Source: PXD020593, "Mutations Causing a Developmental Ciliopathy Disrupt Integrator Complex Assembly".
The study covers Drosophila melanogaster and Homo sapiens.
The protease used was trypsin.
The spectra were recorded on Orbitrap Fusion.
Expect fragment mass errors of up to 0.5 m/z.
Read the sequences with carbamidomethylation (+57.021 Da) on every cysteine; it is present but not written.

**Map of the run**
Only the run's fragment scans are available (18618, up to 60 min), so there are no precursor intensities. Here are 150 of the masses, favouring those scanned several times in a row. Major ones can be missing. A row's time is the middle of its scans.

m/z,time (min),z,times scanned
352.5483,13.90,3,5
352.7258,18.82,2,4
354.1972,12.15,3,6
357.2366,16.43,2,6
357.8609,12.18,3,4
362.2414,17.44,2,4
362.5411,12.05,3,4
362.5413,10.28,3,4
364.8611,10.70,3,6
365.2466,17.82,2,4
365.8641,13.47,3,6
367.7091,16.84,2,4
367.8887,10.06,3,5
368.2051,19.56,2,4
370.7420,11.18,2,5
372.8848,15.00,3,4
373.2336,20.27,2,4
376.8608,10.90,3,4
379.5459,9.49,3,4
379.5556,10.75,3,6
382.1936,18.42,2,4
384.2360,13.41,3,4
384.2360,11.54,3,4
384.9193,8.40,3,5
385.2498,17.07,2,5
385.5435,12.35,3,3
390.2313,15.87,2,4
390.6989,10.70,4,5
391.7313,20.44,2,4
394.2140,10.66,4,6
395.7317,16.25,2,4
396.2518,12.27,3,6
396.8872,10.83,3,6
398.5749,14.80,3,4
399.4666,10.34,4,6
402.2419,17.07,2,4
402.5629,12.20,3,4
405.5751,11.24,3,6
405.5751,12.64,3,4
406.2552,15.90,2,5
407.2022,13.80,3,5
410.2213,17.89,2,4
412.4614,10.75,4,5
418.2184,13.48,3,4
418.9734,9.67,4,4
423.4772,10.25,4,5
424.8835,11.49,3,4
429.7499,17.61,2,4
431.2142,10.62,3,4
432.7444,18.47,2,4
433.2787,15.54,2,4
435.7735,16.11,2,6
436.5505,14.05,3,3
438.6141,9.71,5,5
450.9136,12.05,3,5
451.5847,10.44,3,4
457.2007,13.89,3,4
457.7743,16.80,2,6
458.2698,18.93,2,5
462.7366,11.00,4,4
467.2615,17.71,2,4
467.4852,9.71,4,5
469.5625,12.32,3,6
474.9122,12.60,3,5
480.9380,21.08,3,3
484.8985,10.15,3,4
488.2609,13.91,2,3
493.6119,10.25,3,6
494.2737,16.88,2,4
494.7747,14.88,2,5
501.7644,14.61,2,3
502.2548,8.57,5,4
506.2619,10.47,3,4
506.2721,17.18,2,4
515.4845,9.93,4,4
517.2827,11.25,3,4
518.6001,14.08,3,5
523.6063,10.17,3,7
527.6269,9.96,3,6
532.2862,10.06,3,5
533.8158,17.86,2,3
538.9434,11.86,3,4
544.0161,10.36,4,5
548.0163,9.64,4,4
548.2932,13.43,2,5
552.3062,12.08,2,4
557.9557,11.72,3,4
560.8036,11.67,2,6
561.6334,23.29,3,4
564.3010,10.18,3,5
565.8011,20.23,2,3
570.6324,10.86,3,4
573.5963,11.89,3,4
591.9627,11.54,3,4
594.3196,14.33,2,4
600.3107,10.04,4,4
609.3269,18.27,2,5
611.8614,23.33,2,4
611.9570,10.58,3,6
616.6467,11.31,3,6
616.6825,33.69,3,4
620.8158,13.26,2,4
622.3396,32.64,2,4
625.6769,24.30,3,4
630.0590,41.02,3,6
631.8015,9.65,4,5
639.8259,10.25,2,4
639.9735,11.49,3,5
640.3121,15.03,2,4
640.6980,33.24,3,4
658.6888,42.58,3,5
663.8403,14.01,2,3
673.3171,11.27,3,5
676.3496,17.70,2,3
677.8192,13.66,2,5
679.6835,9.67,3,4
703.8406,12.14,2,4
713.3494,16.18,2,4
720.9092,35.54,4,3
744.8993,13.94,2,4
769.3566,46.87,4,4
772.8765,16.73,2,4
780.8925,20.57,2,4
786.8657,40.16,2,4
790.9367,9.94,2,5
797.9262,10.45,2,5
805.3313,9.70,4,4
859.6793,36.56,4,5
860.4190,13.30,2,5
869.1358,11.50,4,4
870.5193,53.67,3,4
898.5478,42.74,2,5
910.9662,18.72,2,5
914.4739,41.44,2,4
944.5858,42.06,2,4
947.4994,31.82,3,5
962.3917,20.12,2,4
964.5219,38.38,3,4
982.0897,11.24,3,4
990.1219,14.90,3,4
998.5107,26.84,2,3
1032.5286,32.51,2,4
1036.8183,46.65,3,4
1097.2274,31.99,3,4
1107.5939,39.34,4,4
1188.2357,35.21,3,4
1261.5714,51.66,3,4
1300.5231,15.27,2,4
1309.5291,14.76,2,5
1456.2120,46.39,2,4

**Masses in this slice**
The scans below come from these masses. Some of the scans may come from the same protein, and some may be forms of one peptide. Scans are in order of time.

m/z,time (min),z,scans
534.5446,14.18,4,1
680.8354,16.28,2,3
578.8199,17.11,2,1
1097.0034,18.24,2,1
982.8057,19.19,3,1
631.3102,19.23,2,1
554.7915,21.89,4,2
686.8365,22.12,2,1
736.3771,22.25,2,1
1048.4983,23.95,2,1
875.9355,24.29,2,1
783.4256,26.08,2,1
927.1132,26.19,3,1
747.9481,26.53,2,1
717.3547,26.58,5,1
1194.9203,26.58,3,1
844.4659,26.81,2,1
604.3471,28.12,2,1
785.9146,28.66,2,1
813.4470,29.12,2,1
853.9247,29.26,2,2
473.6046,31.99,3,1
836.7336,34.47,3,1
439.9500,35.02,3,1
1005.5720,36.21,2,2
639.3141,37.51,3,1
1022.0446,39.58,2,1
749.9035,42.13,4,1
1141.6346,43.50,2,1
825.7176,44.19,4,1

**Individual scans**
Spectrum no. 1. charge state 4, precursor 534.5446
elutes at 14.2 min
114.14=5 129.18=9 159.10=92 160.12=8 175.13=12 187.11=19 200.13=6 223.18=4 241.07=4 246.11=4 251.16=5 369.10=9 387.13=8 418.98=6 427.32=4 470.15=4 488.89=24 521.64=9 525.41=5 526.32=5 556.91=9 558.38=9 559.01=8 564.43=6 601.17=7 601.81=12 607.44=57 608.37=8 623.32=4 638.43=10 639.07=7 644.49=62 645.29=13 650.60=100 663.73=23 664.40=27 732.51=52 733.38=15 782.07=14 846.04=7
Rank 1: SVEEQVHLTASTPLRPSKR
Assignment confidence: very strong
Protein: Coilin (coil, A1Z7A8)
Labelled peaks: y17 3+ = 650.60; a2 = 159.10; y11 2+ or y16 3+ = 607.44; y13 2+ = 732.51; y12 2+ = 664.40; y13 3+ = 488.89; b2 = 187.11; y14 2+ = 782.07; y1 = 175.13; y9 2+ or y14 3+ = 521.64; y10 2+ = 556.91; y15 2+ = 846.04; y15 3+ = 564.43

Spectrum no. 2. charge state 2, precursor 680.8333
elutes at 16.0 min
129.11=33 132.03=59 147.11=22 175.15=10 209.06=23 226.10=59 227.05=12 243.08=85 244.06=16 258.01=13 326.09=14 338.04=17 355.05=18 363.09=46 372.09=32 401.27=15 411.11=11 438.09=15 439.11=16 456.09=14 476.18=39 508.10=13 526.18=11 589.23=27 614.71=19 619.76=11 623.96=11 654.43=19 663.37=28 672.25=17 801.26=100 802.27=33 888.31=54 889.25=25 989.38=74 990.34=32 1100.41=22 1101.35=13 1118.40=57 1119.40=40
Rank 1: NQETSPDILSEK
Assignment confidence: very strong
Protein: Coilin (coil, A1Z7A8)
Labelled peaks: y7 = 801.26; b2 = 243.08; y9 = 989.38; y10 = 1118.40; y8 = 888.31; y3 = 363.09; y10 isotope = 1119.40; y4 = 476.18; y7 isotope = 802.27; b3 = 372.09; y9 isotope = 990.34; y5 = 589.23; y8 isotope = 889.25; y1 = 147.11; y10-H2O = 1100.41; y11-H2O 2+ = 614.71; b3-NH3 = 355.05; y7 2+ = 401.27; b4-NH3 = 456.09; y10-H2O isotope = 1101.35; y2-H2O = 258.01; y11 2+ = 623.96

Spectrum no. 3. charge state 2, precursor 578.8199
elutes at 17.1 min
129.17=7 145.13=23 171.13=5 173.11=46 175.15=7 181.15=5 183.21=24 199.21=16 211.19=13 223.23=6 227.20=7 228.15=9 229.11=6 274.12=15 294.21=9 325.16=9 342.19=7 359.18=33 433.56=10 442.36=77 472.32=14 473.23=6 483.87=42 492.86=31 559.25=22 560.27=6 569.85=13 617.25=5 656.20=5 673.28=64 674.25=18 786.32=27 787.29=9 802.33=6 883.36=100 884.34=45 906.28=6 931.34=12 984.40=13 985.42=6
Rank 1: TATPLNSLPSR
Assignment confidence: very strong
Protein: Coilin (coil, A1Z7A8)
Labelled peaks: y8 = 883.36; y8 2+ = 442.36; y6 = 673.28; b2 = 173.11; y8 isotope = 884.34; y9-H2O 2+ or b5 = 483.87; y3 = 359.18; y9 2+ = 492.86; y7 = 786.32; a2 = 145.13; y5 = 559.25; y6 isotope = 674.25; b3 = 274.12; y4 = 472.32; y9 = 984.40; precursor-H2O 2+ = 569.85; y7 isotope = 787.29; y3-NH3 = 342.19; y1 = 175.15; y5 isotope = 560.27; y9 isotope = 985.42; y4 isotope = 473.23; y6-NH3 = 656.20

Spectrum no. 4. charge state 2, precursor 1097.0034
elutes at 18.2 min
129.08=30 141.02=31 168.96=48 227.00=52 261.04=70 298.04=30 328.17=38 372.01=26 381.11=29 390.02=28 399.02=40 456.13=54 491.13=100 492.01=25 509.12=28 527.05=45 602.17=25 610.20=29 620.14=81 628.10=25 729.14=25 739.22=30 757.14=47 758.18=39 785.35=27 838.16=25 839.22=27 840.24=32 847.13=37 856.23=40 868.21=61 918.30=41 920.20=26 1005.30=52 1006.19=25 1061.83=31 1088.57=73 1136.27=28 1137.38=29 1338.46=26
Rank 1: APETQTEVSNMSANIETENK
Assignment confidence: very strong
Protein: Coilin (coil, A1Z7A8)
Labelled peaks: y4 = 491.13; y5 = 620.14; y2 = 261.04; y9 = 1005.30; b2 = 168.96; b7 = 757.14; b5 = 527.05; y8 = 918.30; b8 = 856.23; b4 = 399.02; y7 = 847.13; y19 2+ = 1061.83; a2 = 141.02; b7-H2O = 739.22; b3 = 298.04; b4-H2O = 381.11; b6-H2O = 610.20; y10 = 1136.27; b5-H2O = 509.12; y3 = 390.02; b8-NH3 = 839.22; y3-H2O = 372.01; b6 = 628.10; y9 isotope = 1006.19; y5-H2O = 602.17; y4 isotope = 492.01; a7 = 729.14; b8-H2O = 838.16

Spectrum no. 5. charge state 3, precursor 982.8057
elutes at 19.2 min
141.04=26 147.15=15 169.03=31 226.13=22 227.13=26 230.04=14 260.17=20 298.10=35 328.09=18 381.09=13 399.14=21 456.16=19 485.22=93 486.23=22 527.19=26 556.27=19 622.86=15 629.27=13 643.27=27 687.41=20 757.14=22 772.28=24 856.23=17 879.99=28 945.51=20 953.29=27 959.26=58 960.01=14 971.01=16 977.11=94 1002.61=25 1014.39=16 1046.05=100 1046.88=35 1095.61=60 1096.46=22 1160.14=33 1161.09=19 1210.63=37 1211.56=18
Against scan 4, this peptide measures about 753.40 Da heavier. Recurring here: scan 4's b2, b3, b4, b5, b7 and b8. Moved by the same mass: that scan's y2 to 1014.39 (y9 here).
Rank 1: APETQTEVSNMSANIETENKESAPQIK
Assignment confidence: very strong
Protein: Coilin (coil, A1Z7A8)
Labelled peaks: y19 2+ = 1046.05; precursor-H2O 3+ = 977.11; y4 = 485.22; y20 2+ = 1095.61; y26 3+ = 959.26; y22 2+ = 1210.63; b3 = 298.10; y21 2+ = 1160.14; b2 = 169.03; y16 2+ = 879.99; y6 = 643.27; a2 = 141.04; b5 = 527.19; y18 2+ = 1002.61; y7 = 772.28; y4 isotope = 486.23; b7 = 757.14; b4 = 399.14; y2 = 260.17; y17 2+ = 945.51; y12 2+ = 687.41; y5 = 556.27; b8 = 856.23; y9 = 1014.39; y11 2+ = 622.86; y1 = 147.15; b4-H2O = 381.09

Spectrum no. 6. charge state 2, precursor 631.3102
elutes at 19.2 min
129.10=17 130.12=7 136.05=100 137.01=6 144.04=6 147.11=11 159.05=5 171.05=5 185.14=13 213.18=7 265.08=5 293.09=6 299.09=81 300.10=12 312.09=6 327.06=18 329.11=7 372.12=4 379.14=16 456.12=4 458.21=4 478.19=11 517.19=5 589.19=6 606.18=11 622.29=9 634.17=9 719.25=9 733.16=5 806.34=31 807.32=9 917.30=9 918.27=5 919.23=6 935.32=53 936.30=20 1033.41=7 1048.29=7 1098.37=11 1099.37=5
Rank 1: YYESIQVTMK
Assignment confidence: very strong
Protein: Ctr9, isoform A (Ctr9, Q7K0X3)
Labelled peaks: a2 = 299.09; y8 = 935.32; y7 = 806.34; y8 isotope = 936.30; b2 = 327.06; y1-H2O = 129.10; y3 = 379.14; y5 = 606.18; y9 or b9-NH3 = 1098.37; y4 = 478.19; y1 = 147.11; y8-H2O = 917.30; y7 isotope = 807.32; y6 = 719.25; precursor-H2O 2+ = 622.29; y5-NH3 = 589.19; b3 = 456.12

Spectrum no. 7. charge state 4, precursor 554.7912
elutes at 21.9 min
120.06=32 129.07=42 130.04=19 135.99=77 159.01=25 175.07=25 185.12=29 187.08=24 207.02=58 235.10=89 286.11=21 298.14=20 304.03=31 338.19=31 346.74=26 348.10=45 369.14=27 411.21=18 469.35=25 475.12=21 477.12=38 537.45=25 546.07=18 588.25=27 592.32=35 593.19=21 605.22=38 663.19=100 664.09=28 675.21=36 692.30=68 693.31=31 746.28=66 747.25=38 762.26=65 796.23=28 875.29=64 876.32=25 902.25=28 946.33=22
Rank 1: AKYEIPAEIQNNVASLHYR
Assignment confidence: very strong
Protein: Ctr9, isoform A (Ctr9, Q7K0X3)
Labelled peaks: immonium Y = 135.99; y6 = 746.28; b14-H2O 2+ = 762.26; b5 = 605.22; y6 isotope = 747.25; y5 = 675.21; y2 or y5 2+ = 338.19; b8 = 902.25; y4 = 588.25; y9 2+ = 537.45; y1 = 175.07; y3 = 475.12

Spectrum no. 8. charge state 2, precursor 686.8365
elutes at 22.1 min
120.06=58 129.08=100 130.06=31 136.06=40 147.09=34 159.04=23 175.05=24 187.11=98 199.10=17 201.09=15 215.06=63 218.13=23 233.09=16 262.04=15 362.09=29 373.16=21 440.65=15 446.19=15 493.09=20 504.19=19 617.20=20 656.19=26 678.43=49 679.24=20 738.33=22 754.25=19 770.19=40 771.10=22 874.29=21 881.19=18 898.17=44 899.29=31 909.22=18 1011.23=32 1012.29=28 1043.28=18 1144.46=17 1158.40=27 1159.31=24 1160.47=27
Rank 1: TLFLQNYACSR
Assignment confidence: very strong
Protein: Coatomer subunit alpha (alphaCOP, Q9W0B8)
Labelled peaks: a2 = 187.11; b2 = 215.06; immonium F = 120.06; y7 = 898.17; y6 = 770.19; immonium Y = 136.06; y8 = 1011.23; y7 isotope = 899.29; b3 = 362.09; y9 = 1158.40; y5 = 656.19; y9 isotope = 1159.31; y1 = 175.05; y6 isotope = 771.10; y4 = 493.09; y7-NH3 = 881.19; y2 = 262.04

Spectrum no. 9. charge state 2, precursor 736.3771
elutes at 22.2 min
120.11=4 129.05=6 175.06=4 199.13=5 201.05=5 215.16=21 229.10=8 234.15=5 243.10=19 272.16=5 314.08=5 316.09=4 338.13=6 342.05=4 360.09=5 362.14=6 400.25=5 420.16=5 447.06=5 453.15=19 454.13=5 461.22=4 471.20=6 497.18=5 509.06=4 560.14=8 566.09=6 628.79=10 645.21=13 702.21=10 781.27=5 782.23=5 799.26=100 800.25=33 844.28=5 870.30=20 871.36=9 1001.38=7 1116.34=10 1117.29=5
Rank 1: ELLDMAPGPSVQSK
Assignment confidence: very strong
Protein: Coilin (coil, A1Z7A8)
Labelled peaks: y8 = 799.26; y8 isotope = 800.25; a2 = 215.16; y9 = 870.30; b2 = 243.10; b4-H2O = 453.15; y6 = 645.21; y11 = 1116.34; y7 = 702.21; y9 isotope = 871.36; y10 = 1001.38; y3 = 362.14; b3-H2O = 338.13; b4 = 471.20; y1-H2O = 129.05; y8-H2O = 781.27; y8 2+ = 400.25; y2 = 234.15; y11 isotope = 1117.29; b4-H2O isotope = 454.13; y4 = 461.22

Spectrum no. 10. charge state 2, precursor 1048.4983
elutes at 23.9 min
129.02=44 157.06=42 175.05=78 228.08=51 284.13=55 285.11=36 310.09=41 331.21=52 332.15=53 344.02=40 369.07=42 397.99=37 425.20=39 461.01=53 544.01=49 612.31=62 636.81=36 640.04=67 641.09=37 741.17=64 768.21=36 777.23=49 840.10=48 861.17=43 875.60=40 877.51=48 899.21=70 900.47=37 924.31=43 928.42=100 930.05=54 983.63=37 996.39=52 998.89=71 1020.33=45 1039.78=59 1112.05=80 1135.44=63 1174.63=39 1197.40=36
Rank 1: GVAFHQQMPLFVSGGDDYK
Assignment confidence: very strong
Protein: Coatomer subunit alpha (alphaCOP, Q9W0B8)
Labelled peaks: b8 = 899.21; b6 = 640.04; y7 = 741.17; precursor-H2O 2+ = 1039.78; b9 = 996.39; b3 = 228.08; y8 = 840.10; a2 or y1-H2O = 129.02; y15 2+ = 861.17; b2 = 157.06; y2 = 310.09; y3 = 425.20; b6 isotope = 641.09; b7 = 768.21; y11 = 1197.40

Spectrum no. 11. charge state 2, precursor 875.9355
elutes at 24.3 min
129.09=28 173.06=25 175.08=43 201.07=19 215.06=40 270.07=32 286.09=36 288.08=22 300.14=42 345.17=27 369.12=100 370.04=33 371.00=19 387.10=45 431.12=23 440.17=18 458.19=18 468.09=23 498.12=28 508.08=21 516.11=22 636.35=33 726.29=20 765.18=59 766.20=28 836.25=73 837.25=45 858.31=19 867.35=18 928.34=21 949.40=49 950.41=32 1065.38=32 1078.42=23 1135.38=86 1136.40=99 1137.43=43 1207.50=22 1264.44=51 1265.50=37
Rank 1: ALDMLAAHYVQEAYR
Assignment confidence: strong
Protein: Ctr9, isoform A (Ctr9, Q7K0X3)
Labelled peaks: y9 = 1136.40; y6 = 765.18; y1 = 175.08; y9 isotope = 1137.43; b3 = 300.14; y8 = 1065.38; y6 isotope = 766.20; b4 = 431.12; a5 = 516.11; y10 = 1207.50; y7 = 928.34; y12 2+ = 726.29

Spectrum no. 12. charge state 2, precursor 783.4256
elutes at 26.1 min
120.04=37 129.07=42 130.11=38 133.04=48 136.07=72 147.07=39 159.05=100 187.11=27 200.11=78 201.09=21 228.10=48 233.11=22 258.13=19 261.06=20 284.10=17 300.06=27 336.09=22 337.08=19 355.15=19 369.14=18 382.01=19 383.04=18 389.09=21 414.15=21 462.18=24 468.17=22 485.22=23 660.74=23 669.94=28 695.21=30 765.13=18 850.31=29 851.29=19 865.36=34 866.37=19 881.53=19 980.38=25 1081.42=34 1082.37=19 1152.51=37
Rank 1: NIWATN[Deamidated]GIGAVLAHK
Assignment confidence: strong
Protein: Ctr9, isoform A (Ctr9, Q7K0X3)
Labelled peaks: immonium W = 159.05; a2 = 200.11; b2 = 228.10; y1-H2O = 129.07; y1 = 147.07; y12 = 1152.51; y11 = 1081.42; y9 = 865.36; y7 = 695.21; y13 2+ = 669.94; y10 = 980.38; b4 = 485.22; y4 or b4-NH3 = 468.17; b3 = 414.15; y11 isotope = 1082.37; y3 = 355.15; y9 isotope = 866.37; y2 = 284.10

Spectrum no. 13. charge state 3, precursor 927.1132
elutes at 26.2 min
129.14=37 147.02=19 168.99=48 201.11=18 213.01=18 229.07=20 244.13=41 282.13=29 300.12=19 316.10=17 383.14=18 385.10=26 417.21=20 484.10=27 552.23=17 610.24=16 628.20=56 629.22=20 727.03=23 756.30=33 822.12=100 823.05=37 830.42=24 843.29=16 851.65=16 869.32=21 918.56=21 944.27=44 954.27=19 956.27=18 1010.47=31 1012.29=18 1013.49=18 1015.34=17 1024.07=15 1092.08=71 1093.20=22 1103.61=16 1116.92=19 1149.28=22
Rank 1: SDIPALYNDMSQSQDSASIKPWTPK
Assignment confidence: strong
Protein: Telomere-associated protein RIF1 (Rif1, Q9XZ34)
Labelled peaks: y22 3+ = 822.12; y19 2+ = 1092.08; y5 = 628.20; y2 = 244.13; y6 = 756.30; y18 2+ = 1010.47; b5 = 484.10; a4 = 385.10; y15 2+ = 830.42; y7 = 869.32; y5 isotope = 629.22; y1 = 147.02; b18 2+ or y8 = 956.27; b19 2+ = 1012.29; b3 = 316.10; y5-H2O = 610.24

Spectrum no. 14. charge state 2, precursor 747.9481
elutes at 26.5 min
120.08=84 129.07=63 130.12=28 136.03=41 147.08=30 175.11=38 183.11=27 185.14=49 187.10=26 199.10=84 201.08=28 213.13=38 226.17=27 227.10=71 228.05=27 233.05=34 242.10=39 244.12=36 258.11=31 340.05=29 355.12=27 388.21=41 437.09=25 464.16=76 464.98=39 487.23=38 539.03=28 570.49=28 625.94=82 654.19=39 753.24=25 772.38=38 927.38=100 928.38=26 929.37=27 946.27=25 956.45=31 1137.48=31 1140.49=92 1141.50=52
Rank 1: LLQPSQDLLVLQK
Assignment confidence: very strong
Protein: Nipped-B protein (Nipped-B, Q7PLI2)
Labelled peaks: y10 = 1140.49; a2 = 199.10; b2 = 227.10; y1-H2O = 129.07; y10 isotope = 1141.50; y3 = 388.21; y4 = 487.23; y8 = 956.45; y1 = 147.08; b3 = 355.12

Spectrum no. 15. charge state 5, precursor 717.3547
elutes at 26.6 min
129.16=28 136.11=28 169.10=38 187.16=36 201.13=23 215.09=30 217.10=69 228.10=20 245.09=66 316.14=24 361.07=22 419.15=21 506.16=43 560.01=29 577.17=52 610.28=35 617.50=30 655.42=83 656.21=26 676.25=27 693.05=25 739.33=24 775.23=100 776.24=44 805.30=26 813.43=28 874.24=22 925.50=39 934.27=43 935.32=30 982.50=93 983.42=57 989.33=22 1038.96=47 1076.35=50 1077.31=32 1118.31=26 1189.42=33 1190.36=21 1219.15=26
Rank 1: TLHCRPIASLDHFTAENLSSADLVEEVASGTNK
Assignment confidence: strong
Protein: T-complex protein 1 subunit delta (CCT4, Q9VK69)
Labelled peaks: b17 2+ = 982.50; b17 3+ = 655.42; y6 = 577.17; b18 2+ = 1038.96; y9 = 934.27; y5 = 506.16; b16 2+ = 925.50; a2 = 187.16; b16 3+ = 617.50; b2 = 215.09; y9 isotope = 935.32; y1-H2O = 129.16; y7 = 676.25; y8 = 805.30; b22 2+ = 1219.15; b18 3+ = 693.05; y4 = 419.15

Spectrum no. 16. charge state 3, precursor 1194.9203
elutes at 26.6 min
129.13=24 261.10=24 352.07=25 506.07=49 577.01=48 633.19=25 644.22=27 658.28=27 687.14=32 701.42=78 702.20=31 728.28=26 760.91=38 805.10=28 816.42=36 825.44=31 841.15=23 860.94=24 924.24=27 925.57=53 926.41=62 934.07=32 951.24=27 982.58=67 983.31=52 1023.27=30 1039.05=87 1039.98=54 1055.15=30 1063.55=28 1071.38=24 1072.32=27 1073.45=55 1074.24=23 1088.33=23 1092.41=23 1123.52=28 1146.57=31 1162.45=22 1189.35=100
The same neutral mass as scan 15, at another charge and at about the same time. Shared peaks include that scan's b16 2+, b17 2+, b18 2+, y5, y6, y8 and y9.
Rank 1: TLHCRPIASLDHFTAENLSSADLVEEVASGTNK
Assignment confidence: strong
Protein: T-complex protein 1 subunit delta (CCT4, Q9VK69)
Labelled peaks: b18 2+ = 1039.05; b12 2+ = 701.42; b17 2+ = 982.58; b19-H2O 2+ = 1073.45; b16 2+ = 925.57; y5 = 506.07; y6 = 577.01; y9 = 934.07; y11 = 1146.57; b14 2+ = 825.44; y31 3+ = 1123.52; y8 = 805.10; b3 = 352.07; b11 2+ = 633.19; y2 = 261.10; b15 2+ = 860.94

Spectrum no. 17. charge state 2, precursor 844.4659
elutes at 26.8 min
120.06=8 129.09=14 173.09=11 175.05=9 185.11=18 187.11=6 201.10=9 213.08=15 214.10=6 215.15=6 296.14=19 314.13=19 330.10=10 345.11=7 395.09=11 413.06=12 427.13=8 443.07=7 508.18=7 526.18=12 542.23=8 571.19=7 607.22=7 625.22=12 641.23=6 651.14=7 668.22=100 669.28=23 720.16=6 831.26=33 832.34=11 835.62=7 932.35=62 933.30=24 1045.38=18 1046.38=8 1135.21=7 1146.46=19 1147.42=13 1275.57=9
Rank 1: IVTVETITYPPEIGR
Assignment confidence: very strong
Protein: Coilin (coil, A1Z7A8)
Labelled peaks: y6 = 668.22; y8 = 932.35; y7 = 831.26; y8 isotope = 933.30; y6 isotope = 669.28; b3 = 314.13; b3-H2O = 296.14; y10 = 1146.46; y9 = 1045.38; a2 = 185.11; b2 = 213.08; y10 isotope = 1147.42; b4 = 413.06; b6-H2O = 625.22; b4-H2O = 395.09; y7 isotope = 832.34; y1 = 175.05; y11 = 1275.57; b5 = 542.23; y9 isotope = 1046.38; y6-NH3 = 651.14; y5 = 571.19; y3 = 345.11

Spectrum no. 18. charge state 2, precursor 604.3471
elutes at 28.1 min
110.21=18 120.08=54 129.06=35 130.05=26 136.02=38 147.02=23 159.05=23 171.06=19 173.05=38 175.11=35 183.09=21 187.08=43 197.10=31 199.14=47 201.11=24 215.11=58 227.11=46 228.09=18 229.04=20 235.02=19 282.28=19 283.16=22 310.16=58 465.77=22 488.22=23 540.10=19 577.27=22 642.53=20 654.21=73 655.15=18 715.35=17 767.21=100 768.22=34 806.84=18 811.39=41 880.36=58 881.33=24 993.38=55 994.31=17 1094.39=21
Rank 1: LTLLINYAMR
Assignment confidence: very strong
Protein: Nipped-B protein (Nipped-B, Q7PLI2)
Labelled peaks: y6 = 767.21; y5 = 654.21; b3-H2O = 310.16; y7 = 880.36; b2 = 215.11; y8 = 993.38; a2 = 187.08; immonium Y = 136.02; y1 = 175.11; y6 isotope = 768.22; b2-H2O = 197.10; y7 isotope = 881.33; y9 = 1094.39; y4 = 540.10; y5 isotope = 655.15; y8 isotope = 994.31

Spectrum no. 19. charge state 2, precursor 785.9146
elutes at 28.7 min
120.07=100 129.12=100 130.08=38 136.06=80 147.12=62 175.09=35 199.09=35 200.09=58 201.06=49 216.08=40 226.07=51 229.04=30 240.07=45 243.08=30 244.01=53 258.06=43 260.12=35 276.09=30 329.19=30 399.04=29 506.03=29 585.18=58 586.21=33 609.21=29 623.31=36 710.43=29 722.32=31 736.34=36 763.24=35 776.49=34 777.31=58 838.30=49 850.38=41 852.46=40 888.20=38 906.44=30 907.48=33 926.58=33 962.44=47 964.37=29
Rank 1: DLQDHIQNLFSLK
Assignment confidence: very strong
Protein: Coilin (coil, A1Z7A8)
Labelled peaks: y1-H2O = 129.12; immonium F = 120.07; y1 = 147.12; precursor-H2O 2+ = 777.31; y8 = 962.44; b7 = 850.38; y2 = 260.12; b6 = 722.32; b2 = 229.04; a3 = 329.19; b8 = 964.37; b5 = 609.21

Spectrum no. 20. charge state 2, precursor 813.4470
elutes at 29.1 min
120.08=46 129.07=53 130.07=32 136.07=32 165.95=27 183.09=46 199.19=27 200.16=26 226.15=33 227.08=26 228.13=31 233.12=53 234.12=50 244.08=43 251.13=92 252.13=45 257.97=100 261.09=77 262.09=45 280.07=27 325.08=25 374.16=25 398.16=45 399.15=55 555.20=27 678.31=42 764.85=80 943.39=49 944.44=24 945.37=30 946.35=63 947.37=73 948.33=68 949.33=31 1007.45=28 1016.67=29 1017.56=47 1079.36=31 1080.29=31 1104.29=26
Rank 1: LLDQNVDLAENLIR
Assignment confidence: weak
Protein: E3 SUMO-protein ligase NSE2 (cerv, Q9VXT3), if the peptide is right
Labelled peaks: y8 = 943.39; a2 = 199.19; b3-NH3 = 325.08; y8 isotope = 944.44

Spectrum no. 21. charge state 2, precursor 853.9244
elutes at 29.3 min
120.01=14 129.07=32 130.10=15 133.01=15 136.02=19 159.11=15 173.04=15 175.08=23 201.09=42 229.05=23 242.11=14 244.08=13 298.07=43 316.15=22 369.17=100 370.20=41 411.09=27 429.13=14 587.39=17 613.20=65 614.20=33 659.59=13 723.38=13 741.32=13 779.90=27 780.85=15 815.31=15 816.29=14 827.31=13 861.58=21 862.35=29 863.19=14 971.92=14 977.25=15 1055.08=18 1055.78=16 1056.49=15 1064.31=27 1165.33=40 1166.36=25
Rank 1: DISLLTSDGCYLPPR
Assignment confidence: very strong
Protein: Coilin (coil, A1Z7A8)
Labelled peaks: y3 = 369.17; b3-H2O = 298.07; a2 = 201.09; y10 = 1165.33; y7 = 862.35; b4-H2O = 411.09; y9 = 1064.31; y10 isotope = 1166.36; y1 = 175.08; b2 = 229.05; b3 = 316.15; immonium Y = 136.02; y8 = 977.25; y7 isotope = 863.19; b4 = 429.13; b8-H2O = 827.31

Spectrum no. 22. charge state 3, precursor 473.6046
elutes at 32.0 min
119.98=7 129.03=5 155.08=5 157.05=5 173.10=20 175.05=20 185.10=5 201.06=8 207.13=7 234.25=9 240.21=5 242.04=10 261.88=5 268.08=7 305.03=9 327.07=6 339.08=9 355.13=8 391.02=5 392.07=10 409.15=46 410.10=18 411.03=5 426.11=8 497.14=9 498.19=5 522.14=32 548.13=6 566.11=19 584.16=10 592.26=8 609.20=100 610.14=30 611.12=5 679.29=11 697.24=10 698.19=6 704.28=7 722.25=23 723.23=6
Rank 1: SPGIAASLLSISFR
Assignment confidence: very strong
Protein: Coilin (coil, A1Z7A8)
Labelled peaks: y5 = 609.20; y3 = 409.15; y4 = 522.14; y5 isotope = 610.14; y6 = 722.25; y1 = 175.05; y3 isotope = 410.10; b8-H2O = 679.29; b3 = 242.04; b8 = 697.24; b7 = 584.16; y3-NH3 = 392.07; b6 or y9 2+ = 497.14; y2-NH3 or y5 2+ = 305.03; b5 = 426.11; y5-NH3 = 592.26; b4 = 355.13; immonium F = 119.98; y6-H2O = 704.28; b8 isotope = 698.19; y6 isotope = 723.23; a4 = 327.07; y3-H2O = 391.02; b2 = 185.10

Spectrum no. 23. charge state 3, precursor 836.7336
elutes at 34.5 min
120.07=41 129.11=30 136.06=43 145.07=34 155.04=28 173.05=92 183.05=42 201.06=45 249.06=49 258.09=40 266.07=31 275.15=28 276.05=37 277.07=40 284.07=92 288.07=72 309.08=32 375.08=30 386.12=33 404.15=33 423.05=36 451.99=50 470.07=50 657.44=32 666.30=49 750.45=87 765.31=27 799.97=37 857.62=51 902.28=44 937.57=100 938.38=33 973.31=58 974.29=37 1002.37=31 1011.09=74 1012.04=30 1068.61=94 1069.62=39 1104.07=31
Rank 1: EATADFCDVWLNIAHVYVEQK
Assignment confidence: very strong
Protein: Ctr9, isoform A (Ctr9, Q7K0X3)
Labelled peaks: y15 2+ = 937.57; y17 2+ = 1068.61; a2 = 173.05; y12 2+ = 750.45; y16 2+ = 1011.09; y8 = 973.31; y14 2+ = 857.62; y5 = 666.30; b2 = 201.06; y7 = 902.28; immonium Y = 136.06; immonium F = 120.07; y8 isotope = 974.29; y13 2+ = 799.97; y3 = 404.15; y11 2+ = 657.44; y18 2+ = 1104.07; y1-H2O or y2-H2O 2+ = 129.11; y2 = 275.15; y6 = 765.31

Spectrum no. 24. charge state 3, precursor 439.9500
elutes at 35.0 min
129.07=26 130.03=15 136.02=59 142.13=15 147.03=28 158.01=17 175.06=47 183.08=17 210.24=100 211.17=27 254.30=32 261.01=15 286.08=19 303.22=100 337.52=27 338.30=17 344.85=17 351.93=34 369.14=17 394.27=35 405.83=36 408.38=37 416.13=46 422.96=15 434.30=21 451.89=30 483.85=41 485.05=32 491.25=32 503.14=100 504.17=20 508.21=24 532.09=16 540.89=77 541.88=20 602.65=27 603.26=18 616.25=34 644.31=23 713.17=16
Rank 1: unassigned

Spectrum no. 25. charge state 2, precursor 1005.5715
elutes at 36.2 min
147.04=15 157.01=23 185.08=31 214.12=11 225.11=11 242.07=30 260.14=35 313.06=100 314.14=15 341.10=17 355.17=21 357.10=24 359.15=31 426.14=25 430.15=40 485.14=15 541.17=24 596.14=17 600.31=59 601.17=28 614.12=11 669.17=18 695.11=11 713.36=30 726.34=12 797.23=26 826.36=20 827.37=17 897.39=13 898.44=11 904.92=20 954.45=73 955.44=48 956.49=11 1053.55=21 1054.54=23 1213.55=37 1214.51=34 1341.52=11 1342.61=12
Rank 1: ALQLDQQCVGALIGLAVLK
Assignment confidence: very strong
Protein: Ctr9, isoform A (Ctr9, Q7K0X3)
Labelled peaks: b3 = 313.06; y10 = 954.45; y6 = 600.31; y10 isotope = 955.44; y4 = 430.15; y12 = 1213.55; y2 = 260.14; y12 isotope = 1214.51; b2 = 185.08; y3 = 359.15; y2-H2O = 242.07; y7 = 713.36; y6 isotope = 601.17; b7 = 797.23; b4 = 426.14; b5 = 541.17; a2 = 157.01; y11 = 1053.55; y8 = 826.36; b6 = 669.17; y3-H2O = 341.10; y1 = 147.04; y9 = 897.39; y13 = 1341.52

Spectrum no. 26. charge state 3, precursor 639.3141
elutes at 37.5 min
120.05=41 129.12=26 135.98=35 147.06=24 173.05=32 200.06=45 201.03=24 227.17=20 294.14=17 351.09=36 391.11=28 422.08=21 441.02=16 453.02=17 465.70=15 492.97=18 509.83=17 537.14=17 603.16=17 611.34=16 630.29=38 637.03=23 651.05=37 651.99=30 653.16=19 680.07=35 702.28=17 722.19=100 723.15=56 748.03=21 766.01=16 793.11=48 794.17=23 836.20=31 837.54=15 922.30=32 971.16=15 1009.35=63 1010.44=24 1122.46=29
Rank 1: NLYCEILSSIANDAGFK at M+1
Assignment confidence: very strong
Protein: Nipped-B protein (Nipped-B, Q7PLI2)
Labelled peaks: y7 = 722.19; y10 = 1009.35; y7 isotope = 723.15; b6 = 793.11; a2 = 200.06; immonium F = 120.05; y6 = 651.05; y3 = 351.09; immonium Y = 135.98; b5 = 680.07; y9 = 922.30; y11 = 1122.46; b3 = 391.11; y10 isotope = 1010.44; y1 = 147.06; b6 isotope = 794.17; y4 = 422.08; y5 = 537.14; y2 = 294.14

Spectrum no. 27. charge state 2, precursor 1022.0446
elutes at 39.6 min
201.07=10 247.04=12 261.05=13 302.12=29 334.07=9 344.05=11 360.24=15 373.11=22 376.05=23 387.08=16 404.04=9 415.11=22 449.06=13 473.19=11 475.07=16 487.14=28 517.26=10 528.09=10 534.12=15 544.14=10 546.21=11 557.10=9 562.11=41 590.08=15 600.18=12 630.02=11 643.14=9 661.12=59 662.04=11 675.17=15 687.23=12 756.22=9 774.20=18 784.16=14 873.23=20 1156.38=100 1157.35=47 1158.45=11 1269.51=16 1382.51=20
Rank 1: ADDLFVIIPSVWSLNPEK
Assignment confidence: very strong
Protein: Telomere-associated protein RIF1 (Rif1, Q9XZ34)
Labelled peaks: y10 = 1156.38; b6 = 661.12; y10 isotope = 1157.35; b5 = 562.11; b3 = 302.12; y4 = 487.14; y3 = 373.11; b4 = 415.11; y7 = 873.23; y12 = 1382.51; b7 = 774.20; y11 = 1269.51; a4 = 387.08; a5 = 534.12; y6 = 687.23; y5 = 600.18; b6 isotope = 662.04; b5-H2O = 544.14; b6-H2O = 643.14; b7-H2O = 756.22

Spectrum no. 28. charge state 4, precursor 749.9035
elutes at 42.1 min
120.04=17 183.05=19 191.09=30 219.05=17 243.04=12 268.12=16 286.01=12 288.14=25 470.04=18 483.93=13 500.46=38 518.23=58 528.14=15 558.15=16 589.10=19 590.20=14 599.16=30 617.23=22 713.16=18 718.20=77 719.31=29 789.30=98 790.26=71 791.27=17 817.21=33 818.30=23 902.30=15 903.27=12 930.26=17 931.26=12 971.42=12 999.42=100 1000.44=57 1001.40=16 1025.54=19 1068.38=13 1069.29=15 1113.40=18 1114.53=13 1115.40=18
Rank 1: AFADALEVIPSTLAENAGLNPIATVTELR
Assignment confidence: strong
Protein: T-complex protein 1 subunit delta (CCT4, Q9VK69)
Labelled peaks: y9 = 999.42; y7 = 789.30; y6 or b7 = 718.20; y4 = 518.23; y9 isotope = 1000.44; y9 2+ = 500.46; b8 = 817.21; a2 = 191.09; y5-H2O = 599.16; y2 = 288.14; y5 = 617.23; b6 = 589.10; y10 = 1113.40; b2 = 219.05; b9 = 930.26; immonium F = 120.04; y8 = 902.30; b9 isotope = 931.26

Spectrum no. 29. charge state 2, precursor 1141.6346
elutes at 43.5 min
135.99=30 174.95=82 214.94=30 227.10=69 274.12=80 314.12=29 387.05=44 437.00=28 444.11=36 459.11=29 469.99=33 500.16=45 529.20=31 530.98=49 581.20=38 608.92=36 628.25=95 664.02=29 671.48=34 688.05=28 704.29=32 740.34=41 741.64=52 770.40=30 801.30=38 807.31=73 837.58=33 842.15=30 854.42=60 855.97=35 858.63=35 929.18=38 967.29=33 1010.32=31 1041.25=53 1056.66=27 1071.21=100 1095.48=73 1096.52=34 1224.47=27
Rank 1: LLTENDATEAEQLLLQLLVR
Assignment confidence: very strong
Protein: Telomere-associated protein RIF1 (Rif1, Q9XZ34)
Labelled peaks: y5 = 628.25; y1 = 174.95; y2 = 274.12; y9 = 1095.48; b2 = 227.10; y7 = 854.42; y4 = 500.16; y3 = 387.05; y9 isotope = 1096.52; y8 = 967.29; y10 = 1224.47

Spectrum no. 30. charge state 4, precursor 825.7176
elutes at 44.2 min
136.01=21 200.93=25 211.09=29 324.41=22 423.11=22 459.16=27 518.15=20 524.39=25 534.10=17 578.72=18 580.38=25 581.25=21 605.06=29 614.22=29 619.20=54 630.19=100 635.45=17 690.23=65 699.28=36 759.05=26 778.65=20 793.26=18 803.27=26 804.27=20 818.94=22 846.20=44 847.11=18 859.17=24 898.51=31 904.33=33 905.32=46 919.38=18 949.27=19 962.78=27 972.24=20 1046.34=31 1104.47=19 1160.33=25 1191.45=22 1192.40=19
Rank 1: KGAITDIFAENVVQPLLVSISSITLATETIR
Assignment confidence: very strong
Protein: T-complex protein 1 subunit delta (CCT4, Q9VK69)
Labelled peaks: b12 2+ = 630.19; y6 = 690.23; y5 = 619.20; b17 2+ = 905.32; b8 = 846.20; b7 = 699.28; y8 = 904.33; b10 = 1046.34; y17-H2O 2+ = 898.51; b9 2+ = 459.16; y7 = 803.27; b11 = 1160.33; y16 2+ = 859.17; y11 = 1191.45; y4 = 518.15; y11 isotope = 1192.40; y10 = 1104.47; y15-H2O 2+ = 793.26; b8 isotope = 847.11

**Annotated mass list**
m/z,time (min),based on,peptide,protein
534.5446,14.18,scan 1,SVEEQVHLTASTPLRPSKR,coil
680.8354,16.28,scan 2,NQETSPDILSEK,coil
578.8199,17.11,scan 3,TATPLNSLPSR,coil
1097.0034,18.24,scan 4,APETQTEVSNMSANIETENK,coil
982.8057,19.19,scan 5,APETQTEVSNMSANIETENKESAPQIK,coil
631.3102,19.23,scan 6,YYESIQVTMK,Ctr9
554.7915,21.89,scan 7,AKYEIPAEIQNNVASLHYR,Ctr9
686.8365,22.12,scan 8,TLFLQNYACSR,alphaCOP
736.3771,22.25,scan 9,ELLDMAPGPSVQSK,coil
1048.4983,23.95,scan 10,GVAFHQQMPLFVSGGDDYK,alphaCOP
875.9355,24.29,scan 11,ALDMLAAHYVQEAYR,Ctr9
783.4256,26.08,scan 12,NIWATN[Deamidated]GIGAVLAHK,Ctr9
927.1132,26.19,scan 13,SDIPALYNDMSQSQDSASIKPWTPK,Rif1
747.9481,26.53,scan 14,LLQPSQDLLVLQK,Nipped-B
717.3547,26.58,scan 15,TLHCRPIASLDHFTAENLSSADLVEEVASGTNK,CCT4
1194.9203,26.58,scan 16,TLHCRPIASLDHFTAENLSSADLVEEVASGTNK,CCT4
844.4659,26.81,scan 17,IVTVETITYPPEIGR,coil
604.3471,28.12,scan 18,LTLLINYAMR,Nipped-B
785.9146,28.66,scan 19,DLQDHIQNLFSLK,coil
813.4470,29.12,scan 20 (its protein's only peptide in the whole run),LLDQNVDLAENLIR (uncertain),"cerv, if the peptide is right (rests on one peptide)"
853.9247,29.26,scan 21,DISLLTSDGCYLPPR,coil
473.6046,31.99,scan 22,SPGIAASLLSISFR,coil
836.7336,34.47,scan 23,EATADFCDVWLNIAHVYVEQK,Ctr9
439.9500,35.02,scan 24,unknown,-
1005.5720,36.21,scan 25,ALQLDQQCVGALIGLAVLK,Ctr9
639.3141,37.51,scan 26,NLYCEILSSIANDAGFK at M+1,Nipped-B
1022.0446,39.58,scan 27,ADDLFVIIPSVWSLNPEK,Rif1
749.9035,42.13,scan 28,AFADALEVIPSTLAENAGLNPIATVTELR,CCT4
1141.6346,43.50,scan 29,LLTENDATEAEQLLLQLLVR,Rif1
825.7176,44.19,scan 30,KGAITDIFAENVVQPLLVSISSITLATETIR,CCT4

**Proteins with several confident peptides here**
- Scans 1, 2, 3, 4, 5, 9, 17, 19, 21 and 22: 10 peptides of Coilin (coil, A1Z7A8). These scans cover residues 34-61, 102-120, 143-156, 166-192, 234-245, 286-299, 536-546 and 582-596 of its 634 residues.
- Scans 6, 7, 11, 12, 23 and 25: 6 peptides of Ctr9, isoform A (Ctr9, Q7K0X3). These scans cover residues 85-99, 224-242, 445-463, 491-500, 646-660 and 675-695 of its 1150 residues.
- Scans 8 and 10: 2 peptides of Coatomer subunit alpha (alphaCOP, Q9W0B8). These scans cover residues 56-74 and 967-977 of its 1234 residues.
- Scans 13, 27 and 29: 3 peptides of Telomere-associated protein RIF1 (Rif1, Q9XZ34). These scans cover residues 327-346, 691-708 and 721-745 of its 1416 residues.
- Scans 14, 18 and 26: 3 peptides of Nipped-B protein (Nipped-B, Q7PLI2). These scans cover residues 561-570, 817-829 and 1581-1597 of its 2077 residues.
- Scans 15, 16, 28 and 30: 3 peptides of T-complex protein 1 subunit delta (CCT4, Q9VK69). These scans cover residues 333-365, 446-474 and 490-520 of its 533 residues.